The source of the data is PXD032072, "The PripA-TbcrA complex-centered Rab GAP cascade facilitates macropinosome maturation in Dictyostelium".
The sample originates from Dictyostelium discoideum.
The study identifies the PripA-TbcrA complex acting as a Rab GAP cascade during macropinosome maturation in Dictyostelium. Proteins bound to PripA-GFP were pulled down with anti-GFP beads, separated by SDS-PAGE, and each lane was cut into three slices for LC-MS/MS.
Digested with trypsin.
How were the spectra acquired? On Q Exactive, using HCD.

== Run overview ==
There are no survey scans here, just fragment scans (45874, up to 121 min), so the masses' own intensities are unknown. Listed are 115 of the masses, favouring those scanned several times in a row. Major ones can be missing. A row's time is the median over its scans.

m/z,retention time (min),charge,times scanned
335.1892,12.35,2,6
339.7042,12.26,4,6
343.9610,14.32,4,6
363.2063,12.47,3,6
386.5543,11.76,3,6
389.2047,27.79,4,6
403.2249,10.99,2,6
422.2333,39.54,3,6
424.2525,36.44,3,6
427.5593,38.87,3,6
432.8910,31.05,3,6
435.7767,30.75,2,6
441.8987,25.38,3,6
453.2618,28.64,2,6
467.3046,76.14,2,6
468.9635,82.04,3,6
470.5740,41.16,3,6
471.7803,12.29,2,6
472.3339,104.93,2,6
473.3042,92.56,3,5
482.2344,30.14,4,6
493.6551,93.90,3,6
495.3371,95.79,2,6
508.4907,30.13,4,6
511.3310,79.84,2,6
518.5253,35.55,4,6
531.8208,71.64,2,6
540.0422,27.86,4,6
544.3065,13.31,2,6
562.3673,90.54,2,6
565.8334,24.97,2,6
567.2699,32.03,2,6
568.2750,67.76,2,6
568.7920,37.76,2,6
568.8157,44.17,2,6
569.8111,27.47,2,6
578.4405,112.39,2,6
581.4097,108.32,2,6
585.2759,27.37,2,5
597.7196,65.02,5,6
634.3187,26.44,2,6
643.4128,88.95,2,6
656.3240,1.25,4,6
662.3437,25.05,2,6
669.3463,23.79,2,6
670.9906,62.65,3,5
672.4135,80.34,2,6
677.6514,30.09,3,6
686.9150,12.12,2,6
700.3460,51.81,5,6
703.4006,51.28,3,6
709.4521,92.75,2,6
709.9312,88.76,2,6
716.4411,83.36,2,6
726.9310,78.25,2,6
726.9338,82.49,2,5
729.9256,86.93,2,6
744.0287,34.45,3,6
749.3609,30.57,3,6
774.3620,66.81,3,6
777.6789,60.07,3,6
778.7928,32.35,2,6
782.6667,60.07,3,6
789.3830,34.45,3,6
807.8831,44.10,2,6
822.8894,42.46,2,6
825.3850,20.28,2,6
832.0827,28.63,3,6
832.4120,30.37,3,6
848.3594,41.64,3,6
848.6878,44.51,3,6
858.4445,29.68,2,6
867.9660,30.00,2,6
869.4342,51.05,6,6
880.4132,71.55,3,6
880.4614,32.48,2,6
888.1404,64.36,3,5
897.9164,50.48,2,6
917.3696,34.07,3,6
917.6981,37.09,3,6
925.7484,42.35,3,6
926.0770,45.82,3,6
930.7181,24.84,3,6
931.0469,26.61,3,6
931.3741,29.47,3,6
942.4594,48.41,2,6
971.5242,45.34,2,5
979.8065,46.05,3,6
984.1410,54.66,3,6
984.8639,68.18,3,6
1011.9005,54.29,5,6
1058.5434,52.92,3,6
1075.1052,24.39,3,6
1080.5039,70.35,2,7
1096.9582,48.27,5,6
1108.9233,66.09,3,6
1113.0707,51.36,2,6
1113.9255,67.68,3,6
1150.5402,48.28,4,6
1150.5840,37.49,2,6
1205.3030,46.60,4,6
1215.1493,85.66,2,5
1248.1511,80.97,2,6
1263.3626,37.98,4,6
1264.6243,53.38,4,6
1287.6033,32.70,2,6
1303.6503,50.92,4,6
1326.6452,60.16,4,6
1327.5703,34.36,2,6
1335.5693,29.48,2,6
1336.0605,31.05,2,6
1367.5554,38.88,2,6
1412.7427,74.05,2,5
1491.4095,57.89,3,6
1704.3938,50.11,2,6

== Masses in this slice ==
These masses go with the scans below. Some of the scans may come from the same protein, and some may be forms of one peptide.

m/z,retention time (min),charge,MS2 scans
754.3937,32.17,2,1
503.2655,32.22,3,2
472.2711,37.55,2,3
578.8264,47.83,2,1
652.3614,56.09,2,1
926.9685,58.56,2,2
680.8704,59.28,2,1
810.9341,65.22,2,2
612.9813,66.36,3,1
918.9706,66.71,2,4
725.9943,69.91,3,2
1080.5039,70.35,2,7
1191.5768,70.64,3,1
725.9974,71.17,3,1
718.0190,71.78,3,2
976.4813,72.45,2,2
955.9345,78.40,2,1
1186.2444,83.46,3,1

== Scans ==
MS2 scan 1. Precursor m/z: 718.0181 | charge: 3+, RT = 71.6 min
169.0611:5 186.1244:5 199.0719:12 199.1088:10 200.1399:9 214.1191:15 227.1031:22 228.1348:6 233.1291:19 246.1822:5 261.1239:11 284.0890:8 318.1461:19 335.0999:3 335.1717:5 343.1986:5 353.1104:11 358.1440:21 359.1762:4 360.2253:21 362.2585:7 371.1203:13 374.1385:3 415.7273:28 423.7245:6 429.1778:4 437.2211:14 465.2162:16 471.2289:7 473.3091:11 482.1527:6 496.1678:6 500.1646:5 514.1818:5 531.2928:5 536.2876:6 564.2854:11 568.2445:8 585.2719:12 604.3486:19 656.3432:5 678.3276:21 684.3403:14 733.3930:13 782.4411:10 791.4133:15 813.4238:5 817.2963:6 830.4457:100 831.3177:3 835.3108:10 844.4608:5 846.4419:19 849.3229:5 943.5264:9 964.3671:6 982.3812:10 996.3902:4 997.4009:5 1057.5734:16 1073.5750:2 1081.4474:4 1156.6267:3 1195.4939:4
Assigned peaks: y2 (246.1822), y3 (360.2253), y4 (473.3091), y5 (604.3486), y6 (733.3930), y7 (830.4457), y7++ (415.7273), y8 (943.5264), y9 (1057.5734), y10 (1156.6267), b8 (849.3229), b9 (996.3902), y3-NH3 (343.1986), y7-NH3 (813.4238), b2-H2O (169.0611), b3-H2O (284.0890), b4-H2O (371.1203), b5-H2O (514.1818), b8-H2O (831.3177), int PYG (318.1461), int PEM (358.1440), int MIN (359.1762), int PYGF (465.2162), int LPEM (471.2289), int PYGFV (564.2854), int PEMIN (585.2719), int PYGFVN (678.3276), int PEMINV (684.3403), b9 13C (997.4009)
Leading candidate: EGDSE[Methyl]PYGFVNLPEMINVK (low, 40%) / something else (low, 60%)
Protein: PH domain-containing protein DDB_G0275795 (DDB_G0275795, Q1ZXL0), if the peptide is right

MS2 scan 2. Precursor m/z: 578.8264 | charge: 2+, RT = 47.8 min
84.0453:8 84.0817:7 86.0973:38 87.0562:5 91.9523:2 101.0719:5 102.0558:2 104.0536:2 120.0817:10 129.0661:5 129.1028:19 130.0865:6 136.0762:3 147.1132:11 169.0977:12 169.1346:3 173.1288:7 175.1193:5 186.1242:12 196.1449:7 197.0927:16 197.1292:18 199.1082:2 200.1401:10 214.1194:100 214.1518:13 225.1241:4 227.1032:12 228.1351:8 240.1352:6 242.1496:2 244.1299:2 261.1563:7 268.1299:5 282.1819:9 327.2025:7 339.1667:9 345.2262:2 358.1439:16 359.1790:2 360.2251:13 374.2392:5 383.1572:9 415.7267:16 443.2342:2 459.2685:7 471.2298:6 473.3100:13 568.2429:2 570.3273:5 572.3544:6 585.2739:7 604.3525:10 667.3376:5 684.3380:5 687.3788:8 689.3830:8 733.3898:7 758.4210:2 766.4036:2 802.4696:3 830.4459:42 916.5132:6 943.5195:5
Assigned peaks: y1 (147.1132), y3 (360.2251), y4 (473.3100), y5 (604.3525), y6 (733.3898), y7 (830.4459), y7++ (415.7267), b2 (214.1194), b3 (327.2025), b6 (684.3380), y1-H2O (129.1028), y1-NH3 (130.0865), b2-NH3 (197.0927), a2 (186.1242), int PE-CO (199.1082), int NL-CO (200.1401), int PE (227.1032), int NL (228.1351), int PEM (358.1439), int LPEM (471.2298), int PEMIN (585.2739), imm(E-H2O) (84.0453), imm(K-NH3) (84.0817), imm(L/I) (86.0973), imm(N) (87.0562), imm(E) (102.0558), imm(M) (104.0536)
Leading candidate: VNLPEMINVK (high, 95%)
Protein: PH domain-containing protein DDB_G0275795 (DDB_G0275795, Q1ZXL0)

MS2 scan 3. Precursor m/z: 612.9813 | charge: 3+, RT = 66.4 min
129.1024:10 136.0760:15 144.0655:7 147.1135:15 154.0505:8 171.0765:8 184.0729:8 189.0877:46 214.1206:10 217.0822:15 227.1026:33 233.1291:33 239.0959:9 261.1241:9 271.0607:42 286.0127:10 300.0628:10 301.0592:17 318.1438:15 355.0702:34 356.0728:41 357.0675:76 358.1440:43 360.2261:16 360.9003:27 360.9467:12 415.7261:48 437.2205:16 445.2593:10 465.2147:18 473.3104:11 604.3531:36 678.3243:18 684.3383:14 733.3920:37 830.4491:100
Compared with scan 2, this peptide measures about 680.28 Da heavier. Shared peaks include that scan's y1, y3, y4, y5, y6, y7 and y7++.
Assigned peaks: y1 (147.1135), y3 (360.2261), y4 (473.3104), y5 (604.3531), y6 (733.3920), y7 (830.4491), y7++ (415.7261), b2 (217.0822), y1-H2O (129.1024), a2 (189.0877), int PYG (318.1438), int PEM (358.1440), int PYGF (465.2147), int PYGFVN (678.3243), int PEMINV (684.3383), imm(Y) (136.0760)
Leading candidate: SEPYGFVNLPEMINVK (high, 90%)
Protein: PH domain-containing protein DDB_G0275795 (DDB_G0275795, Q1ZXL0)

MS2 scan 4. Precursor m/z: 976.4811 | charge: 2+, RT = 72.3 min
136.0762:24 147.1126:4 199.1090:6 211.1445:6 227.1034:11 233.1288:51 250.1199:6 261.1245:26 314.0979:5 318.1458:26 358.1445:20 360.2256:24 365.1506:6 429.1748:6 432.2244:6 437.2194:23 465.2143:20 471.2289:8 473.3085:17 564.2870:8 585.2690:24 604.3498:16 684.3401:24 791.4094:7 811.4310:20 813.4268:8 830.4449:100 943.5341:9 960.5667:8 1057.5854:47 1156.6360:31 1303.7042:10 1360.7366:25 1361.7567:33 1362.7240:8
Compared with scan 3, the neutral mass is about 115.03 Da heavier. Recurring here: scan 3's y1, y3, y4, y5 and y7.
Assigned peaks: y1 (147.1126), y3 (360.2256), y4 (473.3085), y5 (604.3498), y7 (830.4449), y8 (943.5341), y9 (1057.5854), y10 (1156.6360), y11 (1303.7042), y12 (1360.7366), y7-NH3 (813.4268), b3-H2O (314.0979), int EP-CO (199.1090), int LP (211.1445), int EP (227.1034), int PY-CO (233.1288), int PY (261.1245), int PYG (318.1458), int PEM (358.1445), int PYGF (465.2143), int LPEM (471.2289), int PEMIN (585.2690), int PEMINV (684.3401), imm(Y) (136.0762)
Leading candidate: DSEPYGFVNLPEMINVK (very high, 99%)
Protein: PH domain-containing protein DDB_G0275795 (DDB_G0275795, Q1ZXL0)

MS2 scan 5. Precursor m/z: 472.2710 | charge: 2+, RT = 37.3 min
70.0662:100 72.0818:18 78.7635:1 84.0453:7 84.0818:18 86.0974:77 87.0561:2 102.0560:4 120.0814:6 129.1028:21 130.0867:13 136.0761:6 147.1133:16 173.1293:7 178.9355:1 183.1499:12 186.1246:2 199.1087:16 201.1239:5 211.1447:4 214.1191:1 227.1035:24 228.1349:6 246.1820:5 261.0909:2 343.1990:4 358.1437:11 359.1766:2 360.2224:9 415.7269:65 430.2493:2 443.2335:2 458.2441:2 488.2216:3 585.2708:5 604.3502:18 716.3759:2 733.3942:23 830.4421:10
Compared with scan 2, the neutral mass is about 213.11 Da lighter. Shared peaks include that scan's y1, y3, y5, y6, y7 and y7++.
Assigned peaks: y1 (147.1133), y2 (246.1820), y3 (360.2224), y5 (604.3502), y6 (733.3942), y7 (830.4421), y7++ (415.7269), b2 (211.1447), y1-H2O (129.1028), y1-NH3 (130.0867), y3-NH3 (343.1990), a2 (183.1499), int NV-CO (186.1246), int PE-CO (199.1087), int NV (214.1191), int PE (227.1035), int IN (228.1349), int EM (261.0909), int PEM (358.1437), int MIN (359.1766), int MINV (458.2441), int EMIN (488.2216), int PEMIN (585.2708), imm(P) (70.0662), imm(V) (72.0818), imm(E-H2O) (84.0453), imm(K-NH3) (84.0818), imm(L/I) (86.0974), imm(N) (87.0561), imm(E) (102.0560)
Leading candidate: LPEMINVK (very high, 99%)
Protein: PH domain-containing protein DDB_G0275795 (DDB_G0275795, Q1ZXL0)

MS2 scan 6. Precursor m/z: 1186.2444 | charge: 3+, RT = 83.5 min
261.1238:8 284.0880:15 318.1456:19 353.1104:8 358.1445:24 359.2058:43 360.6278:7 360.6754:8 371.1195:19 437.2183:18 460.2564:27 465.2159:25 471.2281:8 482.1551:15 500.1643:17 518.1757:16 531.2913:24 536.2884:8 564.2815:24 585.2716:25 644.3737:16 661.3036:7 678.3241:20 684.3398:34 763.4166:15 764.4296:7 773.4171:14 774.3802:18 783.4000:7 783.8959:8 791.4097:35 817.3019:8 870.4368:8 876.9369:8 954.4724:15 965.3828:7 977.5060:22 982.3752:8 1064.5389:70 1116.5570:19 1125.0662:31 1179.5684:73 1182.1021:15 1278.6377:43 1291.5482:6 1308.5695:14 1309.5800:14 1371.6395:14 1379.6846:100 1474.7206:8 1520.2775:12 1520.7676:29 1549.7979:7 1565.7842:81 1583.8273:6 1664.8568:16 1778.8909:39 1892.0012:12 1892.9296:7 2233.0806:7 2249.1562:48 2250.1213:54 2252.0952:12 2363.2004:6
Assigned peaks: y3 (359.2058), y4 (460.2564), y5 (531.2913), y6 (644.3737), y7 (773.4171), y9 (977.5060), y10 (1064.5389), y11 (1179.5684), y12 (1278.6377), y13 (1379.6846), y14 (1565.7842), y14++ (783.4000), y15 (1664.8568), y16 (1778.8909), y17 (1892.0012), y20++ (1125.0662), y27++ (1520.2775), b5 (518.1757), b9 (982.3752), b12 (1308.5695), y14-H2O++ (774.3802), y20-NH3++ (1116.5570), b3-H2O (284.0880), b4-H2O (371.1195), b5-H2O (500.1643), b8-H2O (817.3019), b12-NH3 (1291.5482), int PY (261.1238), int PYG (318.1456), int PEM (358.1445), int PYGF (465.2159), int LPEM (471.2281), int PYGFV (564.2815), int PEMIN (585.2716), int PYGFVN (678.3241), int PEMINV (684.3398), y14++ 13C (783.8959), b12 13C (1309.5800), y27++ 13C (1520.7676)
Leading candidate: EGDSEPYGFVNLPEMINVK[Carboxymethyl]TVDSGFELATPSR (moderate, 75%) / something else (very low, 25%)
Protein: PH domain-containing protein DDB_G0275795 (DDB_G0275795, Q1ZXL0), if the peptide is right

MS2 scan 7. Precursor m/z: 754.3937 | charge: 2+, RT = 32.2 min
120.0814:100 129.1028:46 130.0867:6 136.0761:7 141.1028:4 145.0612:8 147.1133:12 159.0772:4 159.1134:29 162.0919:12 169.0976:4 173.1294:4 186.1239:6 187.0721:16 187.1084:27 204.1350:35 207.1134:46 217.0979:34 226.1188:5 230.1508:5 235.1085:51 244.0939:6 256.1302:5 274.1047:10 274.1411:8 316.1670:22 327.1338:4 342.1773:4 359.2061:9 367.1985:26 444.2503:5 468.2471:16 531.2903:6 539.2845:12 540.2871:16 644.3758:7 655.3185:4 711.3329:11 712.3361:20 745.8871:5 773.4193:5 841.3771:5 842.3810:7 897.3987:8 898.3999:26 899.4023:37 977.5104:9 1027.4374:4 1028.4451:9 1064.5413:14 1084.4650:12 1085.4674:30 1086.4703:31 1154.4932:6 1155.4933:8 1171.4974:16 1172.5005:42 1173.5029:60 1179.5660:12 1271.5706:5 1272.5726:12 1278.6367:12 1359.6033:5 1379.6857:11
Assigned peaks: y3 (359.2061), y5 (531.2903), y6 (644.3758), y7 (773.4193), y10 (1064.5413), y11 (1179.5660), y12 (1278.6367), y13 (1379.6857), b2 (230.1508), b4 (444.2503), y3-NH3 (342.1773), p-NH3++ (745.8871), imm(F) (120.0814)
Leading candidate: KTVDSGFELATPSR (very high, 98%)
Protein: PH domain-containing protein DDB_G0275795 (DDB_G0275795, Q1ZXL0)

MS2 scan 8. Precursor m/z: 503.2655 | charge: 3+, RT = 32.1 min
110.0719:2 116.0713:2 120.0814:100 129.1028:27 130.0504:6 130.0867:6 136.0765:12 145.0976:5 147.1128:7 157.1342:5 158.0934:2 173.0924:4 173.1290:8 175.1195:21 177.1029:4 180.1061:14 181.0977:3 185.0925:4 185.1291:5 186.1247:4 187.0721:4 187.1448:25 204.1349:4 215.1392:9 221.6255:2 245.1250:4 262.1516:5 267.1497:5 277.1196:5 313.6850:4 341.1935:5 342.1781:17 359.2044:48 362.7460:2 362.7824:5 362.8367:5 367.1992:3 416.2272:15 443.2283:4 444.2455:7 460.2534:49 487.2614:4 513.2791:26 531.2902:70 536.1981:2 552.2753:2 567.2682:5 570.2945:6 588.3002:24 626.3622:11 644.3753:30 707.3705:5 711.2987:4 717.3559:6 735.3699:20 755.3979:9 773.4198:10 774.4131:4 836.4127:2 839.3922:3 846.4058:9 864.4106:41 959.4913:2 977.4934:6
Same neutral mass as scan 7, at another charge and at about the same time. Shared peaks include scan 7's b4, y3, y5, y6 and y7.
Assigned peaks: y1 (175.1195), y2 (262.1516), y3 (359.2044), y3++ (180.1061), y4 (460.2534), y5 (531.2902), y6 (644.3753), y7 (773.4198), b4 (444.2455), b6 (588.3002), b7 (735.3699), b8 (864.4106), b9 (977.4934), y1-NH3 (158.0934), y2-NH3 (245.1250), y3-H2O (341.1935), y3-NH3 (342.1781), y4-NH3 (443.2283), y4-H2O++ (221.6255), y5-H2O (513.2791), y6-H2O (626.3622), y6-H2O++ (313.6850), b6-H2O (570.2945), b7-H2O (717.3559), b8-H2O (846.4058), b9-H2O (959.4913), a7 (707.3705), a8 (836.4127), int AT-CO (145.0976), int LA-CO (157.1342), int AT (173.0924), int PS (185.0925), int LA (185.1291), int FE (277.1196), imm(F) (120.0814)
Leading candidate: KTVDSGFELATPSR (very high, 99%)
Protein: PH domain-containing protein DDB_G0275795 (DDB_G0275795, Q1ZXL0)

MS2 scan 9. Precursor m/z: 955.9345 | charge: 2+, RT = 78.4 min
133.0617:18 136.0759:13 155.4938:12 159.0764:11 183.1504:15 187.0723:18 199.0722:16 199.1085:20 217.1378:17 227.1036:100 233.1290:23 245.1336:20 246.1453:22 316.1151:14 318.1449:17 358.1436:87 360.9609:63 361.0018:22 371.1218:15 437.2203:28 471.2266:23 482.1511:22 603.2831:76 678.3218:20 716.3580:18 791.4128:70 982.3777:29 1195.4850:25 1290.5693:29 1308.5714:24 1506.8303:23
Assigned peaks: y1 (133.0617), y2 (246.1453), y5 (603.2831), y6 (716.3580), b2 (187.0723), b9 (982.3777), b11 (1195.4850), b12 (1308.5714), b4-H2O (371.1218), b12-H2O (1290.5693), a2 (159.0764), int PYG (318.1449), int PEM (358.1436), int LPEM (471.2266), int PYGFVN (678.3218), imm(Y) (136.0759)
Leading candidate: EGDSEPYGFVNLPEMIN (high, 90%)
Protein: PH domain-containing protein DDB_G0275795 (DDB_G0275795, Q1ZXL0)

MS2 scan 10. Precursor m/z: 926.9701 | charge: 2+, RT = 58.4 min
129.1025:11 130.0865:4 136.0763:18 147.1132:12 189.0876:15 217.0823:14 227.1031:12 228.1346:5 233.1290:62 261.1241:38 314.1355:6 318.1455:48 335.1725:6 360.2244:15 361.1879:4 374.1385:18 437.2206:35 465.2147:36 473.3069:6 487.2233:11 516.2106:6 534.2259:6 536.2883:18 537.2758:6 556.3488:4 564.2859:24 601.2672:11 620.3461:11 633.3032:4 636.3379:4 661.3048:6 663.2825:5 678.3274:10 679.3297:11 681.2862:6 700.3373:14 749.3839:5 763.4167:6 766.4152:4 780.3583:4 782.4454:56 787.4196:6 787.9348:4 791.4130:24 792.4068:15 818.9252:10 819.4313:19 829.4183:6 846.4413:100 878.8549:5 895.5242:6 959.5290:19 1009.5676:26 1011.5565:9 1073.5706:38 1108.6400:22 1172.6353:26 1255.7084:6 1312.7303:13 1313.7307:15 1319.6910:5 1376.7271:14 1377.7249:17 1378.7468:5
Against scan 3, the neutral mass is about 16.00 Da heavier. Shared peaks include that scan's b2, y1, y3 and y4. Moved by the same mass: scan 3's y5 to 620.3461, y6 to 749.3839, y7 to 846.4413.
Assigned peaks: y1 (147.1132), y3 (360.2244), y4 (473.3069), y5 (620.3461), y6 (749.3839), y7 (846.4413), y8 (959.5290), y9 (1073.5706), y10 (1172.6353), y12 (1376.7271), y14++ (818.9252), b2 (217.0823), b3 (314.1355), b5 (534.2259), b6 (681.2862), b7 (780.3583), y1-H2O (129.1025), y1-NH3 (130.0865), y5-CH4SO (556.3488), y7-CH4SO (782.4454), y7-NH3 (829.4183), y8-CH4SO (895.5242), y9-CH4SO (1009.5676), y10-CH4SO (1108.6400), y11-CH4SO (1255.7084), y12-CH4SO (1312.7303), b5-H2O (516.2106), b6-H2O (663.2825), a2 (189.0876), int PYG (318.1455), int FVN (361.1879), int PEM[Oxidation] (374.1385), int PYGF (465.2147), int LPEM[Oxidation] (487.2233), int PYGFV (564.2859), int PEM[Oxidation]IN (601.2672), int PYGFVN (678.3274), int PEM[Oxidation]INV (700.3373), imm(Y) (136.0763), y14++ 13C (819.4313), y12-CH4SO 13C (1313.7307), y12 13C (1377.7249)
Leading candidate: SEPYGFVNLPEM[Oxidation]INVK (very high, 99%)
Protein: PH domain-containing protein DDB_G0275795 (DDB_G0275795, Q1ZXL0)

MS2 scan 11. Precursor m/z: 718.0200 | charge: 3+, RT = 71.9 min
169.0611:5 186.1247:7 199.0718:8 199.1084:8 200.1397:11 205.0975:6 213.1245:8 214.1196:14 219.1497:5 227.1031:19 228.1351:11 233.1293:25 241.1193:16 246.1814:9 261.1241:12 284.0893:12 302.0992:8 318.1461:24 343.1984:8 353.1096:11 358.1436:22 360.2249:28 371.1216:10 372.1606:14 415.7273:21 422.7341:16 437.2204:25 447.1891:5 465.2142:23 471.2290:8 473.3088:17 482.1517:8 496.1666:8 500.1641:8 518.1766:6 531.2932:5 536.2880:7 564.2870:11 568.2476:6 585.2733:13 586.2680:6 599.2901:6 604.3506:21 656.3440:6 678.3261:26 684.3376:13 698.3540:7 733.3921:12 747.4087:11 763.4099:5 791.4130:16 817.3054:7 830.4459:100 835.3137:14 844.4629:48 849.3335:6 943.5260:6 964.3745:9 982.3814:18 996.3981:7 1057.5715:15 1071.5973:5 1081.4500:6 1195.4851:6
Relative to scan 4, this peptide measures about 200.09 Da heavier. The peaks in common include scan 4's y3, y4 and y5.
Assigned peaks: y2 (246.1814), y3 (360.2249), y4 (473.3088), y5 (604.3506), y6 (747.4087), y7 (844.4629), y7++ (422.7341), y9 (1071.5973), b3 (302.0992), b5 (518.1766), b8 (835.3137), b9 (982.3814), b10 (1081.4500), b11 (1195.4851), y3-NH3 (343.1984), b2-H2O (169.0611), b3-H2O (284.0893), b4-H2O (371.1216), b5-H2O (500.1641), b8-H2O (817.3054), b9-H2O (964.3745), int PYG (318.1461), int PE[Methyl]M (372.1606), int EPYG (447.1891), int PYGF (465.2142), int PYGFV (564.2870), int PE[Methyl]MIN (599.2901), int PYGFVN (678.3261), int PE[Methyl]MINV (698.3540)
Leading candidate: EGDSEPYGFVNLPE[Methyl]MINVK (moderate, 75%) / something else (very low, 25%)
Protein: PH domain-containing protein DDB_G0275795 (DDB_G0275795, Q1ZXL0), if the peptide is right

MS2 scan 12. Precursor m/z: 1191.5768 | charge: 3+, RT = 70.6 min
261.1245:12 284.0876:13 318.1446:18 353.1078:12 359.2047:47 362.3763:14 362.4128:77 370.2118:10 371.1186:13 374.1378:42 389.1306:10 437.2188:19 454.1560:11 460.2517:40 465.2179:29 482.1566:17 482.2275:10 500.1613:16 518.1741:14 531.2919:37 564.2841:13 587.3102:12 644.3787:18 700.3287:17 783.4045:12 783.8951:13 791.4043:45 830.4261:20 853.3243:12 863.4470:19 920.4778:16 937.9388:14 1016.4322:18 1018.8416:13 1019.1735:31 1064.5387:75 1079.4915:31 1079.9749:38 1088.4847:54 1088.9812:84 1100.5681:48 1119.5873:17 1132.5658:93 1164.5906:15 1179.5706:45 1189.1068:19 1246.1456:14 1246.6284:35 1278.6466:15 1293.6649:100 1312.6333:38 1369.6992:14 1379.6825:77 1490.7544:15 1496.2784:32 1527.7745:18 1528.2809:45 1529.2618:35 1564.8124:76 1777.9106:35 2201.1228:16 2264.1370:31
Assigned peaks: y3 (359.2047), y4 (460.2517), y5 (531.2919), y6 (644.3787), y8 (920.4778), y10 (1064.5387), y11 (1179.5706), y12 (1278.6466), y13 (1379.6825), y14++ (783.4045), y22++ (1246.6284), y24++ (1369.6992), y27++ (1528.2809), b4 (389.1306), b5 (518.1741), y20-CH4SO (2201.1228), b3-H2O (284.0876), b4-H2O (371.1186), b5-H2O (500.1613), b19-H2O++ (1088.4847), b19-NH3++ (1088.9812), int PYG (318.1446), int PEM[Oxidation] (374.1378), int PYGF (465.2179), int PYGFV (564.2841)
Leading candidate: EGDSEPYGFVNLPEM[Oxidation]INVK[Carboxymethyl]TVDSGFELATPSR (very low, 35%) / something else (moderate, 65%)
Protein: PH domain-containing protein DDB_G0275795 (DDB_G0275795, Q1ZXL0), if the peptide is right

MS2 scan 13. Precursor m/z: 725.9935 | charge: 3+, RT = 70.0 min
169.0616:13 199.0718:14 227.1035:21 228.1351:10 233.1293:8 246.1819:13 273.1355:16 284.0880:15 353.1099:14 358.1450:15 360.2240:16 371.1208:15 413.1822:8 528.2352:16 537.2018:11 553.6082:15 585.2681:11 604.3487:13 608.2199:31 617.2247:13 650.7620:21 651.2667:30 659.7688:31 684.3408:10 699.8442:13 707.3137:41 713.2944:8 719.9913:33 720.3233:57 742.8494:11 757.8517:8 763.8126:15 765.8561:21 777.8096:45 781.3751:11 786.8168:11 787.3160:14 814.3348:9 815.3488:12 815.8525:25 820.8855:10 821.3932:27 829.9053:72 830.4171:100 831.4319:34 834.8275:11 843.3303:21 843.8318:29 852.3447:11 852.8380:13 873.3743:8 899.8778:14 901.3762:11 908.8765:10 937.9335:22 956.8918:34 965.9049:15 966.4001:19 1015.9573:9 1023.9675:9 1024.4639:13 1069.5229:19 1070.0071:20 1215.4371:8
Assigned peaks: no assignments
Leading candidate: not identified

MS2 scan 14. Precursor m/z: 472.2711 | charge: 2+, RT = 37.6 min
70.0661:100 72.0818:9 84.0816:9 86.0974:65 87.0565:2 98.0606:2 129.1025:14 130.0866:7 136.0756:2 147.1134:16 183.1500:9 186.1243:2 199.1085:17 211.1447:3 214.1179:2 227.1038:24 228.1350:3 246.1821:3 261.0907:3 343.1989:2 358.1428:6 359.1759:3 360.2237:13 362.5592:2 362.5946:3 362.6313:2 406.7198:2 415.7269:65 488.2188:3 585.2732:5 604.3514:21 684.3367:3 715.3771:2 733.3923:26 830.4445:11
Same precursor as scan 5 and at about the same time. The peaks in common include that scan's b2, y1, y2, y3, y5, y6, y7 and y7++.
Assigned peaks: y1 (147.1134), y2 (246.1821), y3 (360.2237), y5 (604.3514), y6 (733.3923), y7 (830.4445), y7++ (415.7269), b2 (211.1447), y1-H2O (129.1025), y1-NH3 (130.0866), y3-NH3 (343.1989), y6-H2O (715.3771), y7-H2O++ (406.7198), a2 (183.1500), int NV-CO (186.1243), int PE-CO (199.1085), int NV (214.1179), int PE (227.1038), int IN (228.1350), int EM (261.0907), int PEM (358.1428), int MIN (359.1759), int EMIN (488.2188), int PEMIN (585.2732), int PEMINV (684.3367), imm(P) (70.0661), imm(V) (72.0818), imm(K-NH3) (84.0816), imm(L/I) (86.0974), imm(N) (87.0565)
Leading candidate: LPEMINVK (very high, 99%)
Protein: PH domain-containing protein DDB_G0275795 (DDB_G0275795, Q1ZXL0)

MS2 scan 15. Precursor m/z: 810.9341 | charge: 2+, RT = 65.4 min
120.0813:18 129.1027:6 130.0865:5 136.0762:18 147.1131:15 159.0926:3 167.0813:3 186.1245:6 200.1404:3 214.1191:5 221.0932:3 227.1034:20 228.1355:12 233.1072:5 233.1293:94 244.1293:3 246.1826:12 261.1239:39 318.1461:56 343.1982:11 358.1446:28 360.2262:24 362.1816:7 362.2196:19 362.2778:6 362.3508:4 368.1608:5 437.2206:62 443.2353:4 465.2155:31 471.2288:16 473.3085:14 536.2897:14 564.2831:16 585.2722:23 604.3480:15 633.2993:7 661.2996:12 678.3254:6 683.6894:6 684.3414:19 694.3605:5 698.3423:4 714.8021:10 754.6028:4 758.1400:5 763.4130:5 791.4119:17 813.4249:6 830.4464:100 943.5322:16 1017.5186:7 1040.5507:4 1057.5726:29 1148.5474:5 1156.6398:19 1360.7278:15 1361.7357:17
Compared with scan 3, the neutral mass is about 216.07 Da lighter. Shared peaks include scan 3's y1, y3, y4, y5 and y7.
Assigned peaks: y1 (147.1131), y2 (246.1826), y3 (360.2262), y4 (473.3085), y5 (604.3480), y7 (830.4464), y8 (943.5322), y9 (1057.5726), y10 (1156.6398), y12 (1360.7278), b2 (261.1239), b3 (318.1461), b4 (465.2155), b5 (564.2831), b6 (678.3254), b7 (791.4119), b10 (1148.5474), y1-H2O (129.1027), y1-NH3 (130.0865), y3-NH3 (343.1982), y7-NH3 (813.4249), y9-NH3 (1040.5507), b6-NH3 (661.2996), a2 (233.1293), a4 (437.2206), a5 (536.2897), a7 (763.4130), int VN-CO (186.1245), int NL-CO (200.1404), int VN (214.1191), int YG (221.0932), int PE (227.1034), int NL (228.1355), int PEM (358.1446), int YGF (368.1608), int LPEM (471.2288), int PEMIN (585.2722), int PEMINV (684.3414), imm(F) (120.0813), imm(Y) (136.0762), y12 13C (1361.7357)
Leading candidate: PYGFVNLPEMINVK (very high, 99%)
Protein: PH domain-containing protein DDB_G0275795 (DDB_G0275795, Q1ZXL0)

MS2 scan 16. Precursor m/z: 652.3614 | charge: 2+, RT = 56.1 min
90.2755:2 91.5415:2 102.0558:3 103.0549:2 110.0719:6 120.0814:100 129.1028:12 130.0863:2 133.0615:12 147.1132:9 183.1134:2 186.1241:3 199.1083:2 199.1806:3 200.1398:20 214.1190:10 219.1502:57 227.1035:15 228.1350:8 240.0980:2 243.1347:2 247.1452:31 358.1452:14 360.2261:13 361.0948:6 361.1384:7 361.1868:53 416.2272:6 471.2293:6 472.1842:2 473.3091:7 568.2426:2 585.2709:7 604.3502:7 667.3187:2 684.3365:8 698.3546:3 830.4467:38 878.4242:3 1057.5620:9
Compared with scan 2, this peptide measures about 147.07 Da heavier. Shared peaks include that scan's y1, y3, y4, y5 and y7. Moved by the same mass: that scan's b2 to 361.1868 (b3 here).
Assigned peaks: y1 (147.1132), y3 (360.2261), y4 (473.3091), y5 (604.3502), y7 (830.4467), b2 (247.1452), b3 (361.1868), y1-H2O (129.1028), y1-NH3 (130.0863), a2 (219.1502), int VN-CO (186.1241), int PE-CO (199.1083), int NL-CO (200.1398), int VN (214.1190), int PE (227.1035), int NL (228.1350), int PEM (358.1452), int LPEM (471.2293), int PEMIN (585.2709), int PEMINV (684.3365), imm(E) (102.0558), imm(F) (120.0814)
Leading candidate: FVNLPEMINVK (very high, 99%)
Protein: PH domain-containing protein DDB_G0275795 (DDB_G0275795, Q1ZXL0)

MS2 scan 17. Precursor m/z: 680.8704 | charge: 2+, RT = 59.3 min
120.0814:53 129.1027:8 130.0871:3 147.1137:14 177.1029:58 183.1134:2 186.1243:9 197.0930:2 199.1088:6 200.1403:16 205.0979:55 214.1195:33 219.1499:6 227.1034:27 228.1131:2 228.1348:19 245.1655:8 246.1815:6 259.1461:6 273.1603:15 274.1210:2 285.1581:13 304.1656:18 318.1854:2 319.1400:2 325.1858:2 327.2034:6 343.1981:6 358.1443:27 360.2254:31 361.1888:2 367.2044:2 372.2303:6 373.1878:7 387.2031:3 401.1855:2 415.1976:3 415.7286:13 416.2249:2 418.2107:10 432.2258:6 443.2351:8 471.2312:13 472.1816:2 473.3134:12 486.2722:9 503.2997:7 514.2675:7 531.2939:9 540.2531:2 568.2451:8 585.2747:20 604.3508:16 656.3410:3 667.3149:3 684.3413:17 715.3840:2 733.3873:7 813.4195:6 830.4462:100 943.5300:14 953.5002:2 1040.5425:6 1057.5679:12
Against scan 16, this peptide measures about 57.02 Da heavier. Recurring here: that scan's y1, y3, y4, y5 and y7. Shifted by that mass: that scan's b2 to 304.1656 (b3 here), b3 to 418.2107 (b4 here).
Assigned peaks: y1 (147.1137), y2 (246.1815), y3 (360.2254), y4 (473.3134), y5 (604.3508), y6 (733.3873), y6++ (367.2044), y7 (830.4462), y7++ (415.7286), y8 (943.5300), y9 (1057.5679), b2 (205.0979), b3 (304.1656), b4 (418.2107), b5 (531.2939), y1-H2O (129.1027), y1-NH3 (130.0871), y3-NH3 (343.1981), y6-H2O (715.3840), y7-NH3 (813.4195), y9-NH3 (1040.5425), b4-NH3 (401.1855), b5-NH3 (514.2675), a2 (177.1029), a5 (503.2997), int VN-CO (186.1243), int PE-CO (199.1088), int NL-CO (200.1403), int VN (214.1195), int PE (227.1034), int NL (228.1348), int NLP (325.1858), int VNL (327.2034), int PEM (358.1443), int FVN (361.1888), int LPEM (471.2312), int PEMIN (585.2747), int PEMINV (684.3413), imm(F) (120.0814)
Leading candidate: GFVNLPEMINVK (very high, 99%)
Protein: PH domain-containing protein DDB_G0275795 (DDB_G0275795, Q1ZXL0)

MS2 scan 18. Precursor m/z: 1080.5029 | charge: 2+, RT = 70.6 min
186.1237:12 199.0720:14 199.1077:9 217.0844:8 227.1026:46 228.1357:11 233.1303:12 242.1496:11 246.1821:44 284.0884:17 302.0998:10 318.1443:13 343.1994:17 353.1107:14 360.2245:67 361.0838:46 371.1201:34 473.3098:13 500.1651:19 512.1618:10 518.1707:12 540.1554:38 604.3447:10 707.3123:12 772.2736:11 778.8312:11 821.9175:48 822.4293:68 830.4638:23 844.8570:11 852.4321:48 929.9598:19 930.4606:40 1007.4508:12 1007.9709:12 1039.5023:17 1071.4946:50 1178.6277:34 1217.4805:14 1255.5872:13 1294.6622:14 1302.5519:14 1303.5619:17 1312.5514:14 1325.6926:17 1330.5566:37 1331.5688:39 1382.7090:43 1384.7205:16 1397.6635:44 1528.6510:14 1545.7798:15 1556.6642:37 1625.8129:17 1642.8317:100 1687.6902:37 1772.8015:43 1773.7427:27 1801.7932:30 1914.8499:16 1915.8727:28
Against scan 4, the neutral mass is about 208.04 Da heavier. Recurring here: scan 4's y3, y4 and y5.
Assigned peaks: y2 (246.1821), y3 (360.2245), y4 (473.3098), y5 (604.3447), y7 (852.4321), y10 (1178.6277), y11 (1325.6926), y12 (1382.7090), y13 (1545.7798), y14 (1642.8317), y14++ (821.9175), y16++ (929.9598), b3 (302.0998), b5 (518.1707), b14 (1556.6642), b15 (1687.6902), b17 (1914.8499), y3-NH3 (343.1994), y14-NH3 (1625.8129), b3-H2O (284.0884), b4-H2O (371.1201), b5-H2O (500.1651), p-H2O++ (1071.4946), int SE-H2O (199.0720), int EP-CO (199.1077), int SE (217.0844), int EP (227.1026), int NL (228.1357), int PYG (318.1443), y16++ 13C (930.4606)
Leading candidate: EGDSEPYGFVNLPEMINVK with a sodium ion in place of a proton (+21.982 Da); the site is not settled (high, 90%)
Protein: PH domain-containing protein DDB_G0275795 (DDB_G0275795, Q1ZXL0)

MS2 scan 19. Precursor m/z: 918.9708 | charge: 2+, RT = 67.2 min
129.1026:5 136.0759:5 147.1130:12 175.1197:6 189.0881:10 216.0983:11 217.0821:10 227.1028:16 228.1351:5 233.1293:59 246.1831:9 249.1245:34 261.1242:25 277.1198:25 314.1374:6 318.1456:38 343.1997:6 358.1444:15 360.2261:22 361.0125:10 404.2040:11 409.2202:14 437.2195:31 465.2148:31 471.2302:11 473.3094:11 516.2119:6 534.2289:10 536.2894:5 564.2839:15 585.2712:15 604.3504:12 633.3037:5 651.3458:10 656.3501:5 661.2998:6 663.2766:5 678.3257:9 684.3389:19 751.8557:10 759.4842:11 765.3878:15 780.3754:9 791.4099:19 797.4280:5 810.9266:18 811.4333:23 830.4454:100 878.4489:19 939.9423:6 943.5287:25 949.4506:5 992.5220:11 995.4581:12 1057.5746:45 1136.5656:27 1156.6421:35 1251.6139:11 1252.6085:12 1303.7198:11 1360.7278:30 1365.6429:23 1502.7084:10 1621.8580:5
The same neutral mass as scan 3, at another charge. The peaks in common include that scan's b2, y1, y3, y4, y5 and y7.
Assigned peaks: y1 (147.1130), y2 (246.1831), y3 (360.2261), y4 (473.3094), y5 (604.3504), y7 (830.4454), y8 (943.5287), y9 (1057.5746), y10 (1156.6421), y11 (1303.7198), y12 (1360.7278), y14++ (810.9266), b2 (217.0821), b3 (314.1374), y1-H2O (129.1026), y3-NH3 (343.1997), b5-H2O (516.2119), b6-H2O (663.2766), a2 (189.0881), int PYG (318.1456), int PEM (358.1444), int PYGF (465.2148), int LPEM (471.2302), int PYGFV (564.2839), int PEMIN (585.2712), int PYGFVN (678.3257), int PEMINV (684.3389), imm(Y) (136.0759), y14++ 13C (811.4333)
Leading candidate: SEPYGFVNLPEMINVK (very high, 99%)
Protein: PH domain-containing protein DDB_G0275795 (DDB_G0275795, Q1ZXL0)

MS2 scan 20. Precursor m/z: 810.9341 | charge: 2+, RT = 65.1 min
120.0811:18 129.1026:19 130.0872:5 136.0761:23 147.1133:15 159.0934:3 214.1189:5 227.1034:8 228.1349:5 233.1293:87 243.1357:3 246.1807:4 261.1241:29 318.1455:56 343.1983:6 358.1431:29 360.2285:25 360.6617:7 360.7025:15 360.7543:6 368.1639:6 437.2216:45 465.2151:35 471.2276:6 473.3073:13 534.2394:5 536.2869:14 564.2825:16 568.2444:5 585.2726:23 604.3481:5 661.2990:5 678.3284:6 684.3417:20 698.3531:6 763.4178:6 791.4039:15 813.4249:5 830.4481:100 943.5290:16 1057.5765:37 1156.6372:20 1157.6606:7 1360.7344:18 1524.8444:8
The same precursor as scan 15 and at about the same time. Recurring here: that scan's y3, y4, y5, y7, y8, y9, y10 and y12.
Assigned peaks: y1 (147.1133), y2 (246.1807), y3 (360.2285), y4 (473.3073), y5 (604.3481), y7 (830.4481), y8 (943.5290), y9 (1057.5765), y10 (1156.6372), y12 (1360.7344), b2 (261.1241), b3 (318.1455), b4 (465.2151), b5 (564.2825), b6 (678.3284), b7 (791.4039), y1-H2O (129.1026), y1-NH3 (130.0872), y3-NH3 (343.1983), y7-NH3 (813.4249), b6-NH3 (661.2990), a2 (233.1293), a4 (437.2216), a5 (536.2869), a7 (763.4178), int VN (214.1189), int PE (227.1034), int NL (228.1349), int PEM (358.1431), int YGF (368.1639), int LPEM (471.2276), int PEMIN (585.2726), int PEMINV (684.3417), imm(F) (120.0811), imm(Y) (136.0761)
Leading candidate: PYGFVNLPEMINVK (very high, 99%)
Protein: PH domain-containing protein DDB_G0275795 (DDB_G0275795, Q1ZXL0)

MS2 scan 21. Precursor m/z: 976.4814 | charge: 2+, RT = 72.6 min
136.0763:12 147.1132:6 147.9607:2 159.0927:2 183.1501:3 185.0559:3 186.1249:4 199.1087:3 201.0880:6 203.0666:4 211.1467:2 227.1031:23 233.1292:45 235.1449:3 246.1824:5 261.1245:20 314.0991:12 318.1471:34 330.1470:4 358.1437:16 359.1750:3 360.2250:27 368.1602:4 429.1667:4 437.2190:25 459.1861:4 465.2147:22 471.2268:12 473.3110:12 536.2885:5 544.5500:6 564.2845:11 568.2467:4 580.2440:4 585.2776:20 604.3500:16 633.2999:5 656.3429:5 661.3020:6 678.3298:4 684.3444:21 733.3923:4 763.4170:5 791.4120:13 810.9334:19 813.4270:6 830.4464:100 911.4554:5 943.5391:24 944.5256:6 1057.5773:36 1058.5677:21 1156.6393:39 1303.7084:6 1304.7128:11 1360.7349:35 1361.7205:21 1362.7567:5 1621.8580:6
Same precursor as scan 4 and at about the same time. The peaks in common include that scan's y4, y5, y7, y8, y9, y10, y11 and y12.
Assigned peaks: y1 (147.1132), y2 (246.1824), y3 (360.2250), y4 (473.3110), y5 (604.3500), y6 (733.3923), y7 (830.4464), y8 (943.5391), y9 (1057.5773), y10 (1156.6393), y11 (1303.7084), y12 (1360.7349), y14++ (810.9334), b2 (203.0666), b4 (429.1667), y7-NH3 (813.4270), b2-H2O (185.0559), b3-H2O (314.0991), int LP-CO (183.1501), int EP-CO (199.1087), int LP (211.1467), int EP (227.1031), int PY-CO (233.1292), int PY (261.1245), int PYG (318.1471), int PEM (358.1437), int MIN (359.1750), int YGF (368.1602), int PYGF (465.2147), int LPEM (471.2268), int PYGFV (564.2845), int PYGFVN (678.3298), int PEMINV (684.3444), imm(Y) (136.0763)
Leading candidate: DSEPYGFVNLPEMINVK (very high, 99%)
Protein: PH domain-containing protein DDB_G0275795 (DDB_G0275795, Q1ZXL0)

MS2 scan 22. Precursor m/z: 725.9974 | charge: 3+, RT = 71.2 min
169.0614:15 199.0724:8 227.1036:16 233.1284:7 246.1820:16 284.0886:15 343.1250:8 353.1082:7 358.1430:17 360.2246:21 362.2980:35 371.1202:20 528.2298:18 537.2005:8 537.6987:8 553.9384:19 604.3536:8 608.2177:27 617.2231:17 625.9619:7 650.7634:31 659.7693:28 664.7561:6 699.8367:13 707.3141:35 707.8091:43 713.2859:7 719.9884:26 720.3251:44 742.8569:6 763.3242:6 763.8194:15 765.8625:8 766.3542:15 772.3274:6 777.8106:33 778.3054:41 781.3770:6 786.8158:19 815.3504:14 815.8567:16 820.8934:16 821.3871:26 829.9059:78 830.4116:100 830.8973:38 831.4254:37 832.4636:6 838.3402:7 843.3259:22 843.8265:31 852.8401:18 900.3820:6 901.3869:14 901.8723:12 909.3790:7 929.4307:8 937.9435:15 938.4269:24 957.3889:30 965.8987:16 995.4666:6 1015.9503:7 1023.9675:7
Relative to scan 18, this peptide measures about 15.98 Da heavier. Recurring here: that scan's y2, y3 and y5. Shifted by that mass, divided by the ion's charge: scan 18's y14++ to 829.9059, y16++ to 937.9435.
Assigned peaks: y2 (246.1820), y3 (360.2246), y5 (604.3536), y12++ (699.8367), y13++ (781.3770), y14++ (829.9059), y16++ (937.9435), y17++ (995.4666), y18++ (1023.9675), y14-H2O++ (820.8934), y14-NH3++ (821.3871), y16-NH3++ (929.4307), b2-H2O (169.0614), b3-H2O (284.0886), b4-H2O (371.1202), p-H2O+++ (719.9884), p-NH3+++ (720.3251), y14++ 13C (830.4116)
Leading candidate: EGDSEPYGFVNLPEMINVK + a calcium ion in place of two protons (+37.947 Da) (site open) (high, 90%)
Protein: PH domain-containing protein DDB_G0275795 (DDB_G0275795, Q1ZXL0)

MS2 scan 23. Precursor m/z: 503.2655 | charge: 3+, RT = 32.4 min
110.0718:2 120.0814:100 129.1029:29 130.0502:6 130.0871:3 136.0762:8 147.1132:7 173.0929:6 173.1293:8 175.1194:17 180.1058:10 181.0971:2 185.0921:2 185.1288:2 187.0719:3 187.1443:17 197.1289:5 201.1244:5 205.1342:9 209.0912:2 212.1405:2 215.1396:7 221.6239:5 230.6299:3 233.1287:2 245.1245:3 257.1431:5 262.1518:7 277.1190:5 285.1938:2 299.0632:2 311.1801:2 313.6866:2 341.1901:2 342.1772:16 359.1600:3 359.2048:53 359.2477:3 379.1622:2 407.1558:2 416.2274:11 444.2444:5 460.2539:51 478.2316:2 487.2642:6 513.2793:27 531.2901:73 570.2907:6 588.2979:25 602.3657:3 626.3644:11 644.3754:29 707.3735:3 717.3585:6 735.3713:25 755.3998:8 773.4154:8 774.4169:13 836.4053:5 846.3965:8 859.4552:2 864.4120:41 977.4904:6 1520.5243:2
The same precursor as scan 8 and at about the same time. Shared peaks include that scan's y1, y2, y3, y3++, y4, y5, y6 and y7.
Assigned peaks: y1 (175.1194), y2 (262.1518), y3 (359.2048), y3++ (180.1058), y4 (460.2539), y4++ (230.6299), y5 (531.2901), y6 (644.3754), y7 (773.4154), b4 (444.2444), b6 (588.2979), b7 (735.3713), b8 (864.4120), b9 (977.4904), y2-NH3 (245.1245), y3-H2O (341.1901), y3-NH3 (342.1772), y4-H2O++ (221.6239), y5-H2O (513.2793), y5-H2O++ (257.1431), y6-H2O (626.3644), y6-H2O++ (313.6866), y7-H2O (755.3998), b2-H2O (212.1405), b6-H2O (570.2907), b7-H2O (717.3585), b8-H2O (846.3965), a7 (707.3735), int AT (173.0929), int TV-CO (173.1293), int PS (185.0921), int LA (185.1288), int TV (201.1244), int FE (277.1190), int VDSG (359.1600), int DSGF (407.1558), imm(F) (120.0814)
Leading candidate: KTVDSGFELATPSR (very high, 99%)
Protein: PH domain-containing protein DDB_G0275795 (DDB_G0275795, Q1ZXL0)

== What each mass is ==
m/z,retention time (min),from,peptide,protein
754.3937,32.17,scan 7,KTVDSGFELATPSR,DDB_G0275795
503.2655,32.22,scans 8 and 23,KTVDSGFELATPSR,DDB_G0275795
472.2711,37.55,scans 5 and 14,LPEMINVK,DDB_G0275795
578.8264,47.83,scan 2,VNLPEMINVK,DDB_G0275795
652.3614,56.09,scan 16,FVNLPEMINVK,DDB_G0275795
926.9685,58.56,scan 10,SEPYGFVNLPEM[Oxidation]INVK,DDB_G0275795
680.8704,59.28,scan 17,GFVNLPEMINVK,DDB_G0275795
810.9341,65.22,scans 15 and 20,PYGFVNLPEMINVK,DDB_G0275795
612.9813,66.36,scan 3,SEPYGFVNLPEMINVK,DDB_G0275795
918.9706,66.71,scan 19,SEPYGFVNLPEMINVK,DDB_G0275795
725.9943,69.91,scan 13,no label,-
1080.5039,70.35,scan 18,"EGDSEPYGFVNLPEMINVK plus a sodium ion in place of a proton (+21.982 Da), site not determined",DDB_G0275795
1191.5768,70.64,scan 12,EGDSEPYGFVNLPEM[Oxidation]INVK[Carboxymethyl]TVDSGFELATPSR (only a guess),"DDB_G0275795, if the peptide is right"
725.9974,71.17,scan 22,"EGDSEPYGFVNLPEMINVK, carrying a calcium ion in place of two protons (+37.947 Da) at an undetermined site",DDB_G0275795
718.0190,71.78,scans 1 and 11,EGDSEPYGFVNLPE[Methyl]MINVK (uncertain),"DDB_G0275795, if the peptide is right"
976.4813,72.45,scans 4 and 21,DSEPYGFVNLPEMINVK,DDB_G0275795
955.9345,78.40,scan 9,EGDSEPYGFVNLPEMIN,DDB_G0275795
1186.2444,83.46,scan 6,EGDSEPYGFVNLPEMINVK[Carboxymethyl]TVDSGFELATPSR (uncertain),"DDB_G0275795, if the peptide is right"

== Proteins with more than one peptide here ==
- Scans 2, 3, 4, 5, 7, 8, 9, 10, 14, 15, 16, 17, 18, 19, 20, 21, 22 and 23: 10 peptides of PH domain-containing protein DDB_G0275795 (DDB_G0275795, Q1ZXL0). These scans cover residues 161-192 of its 808 residues. Scans 1, 6, 11 and 12 may belong here too.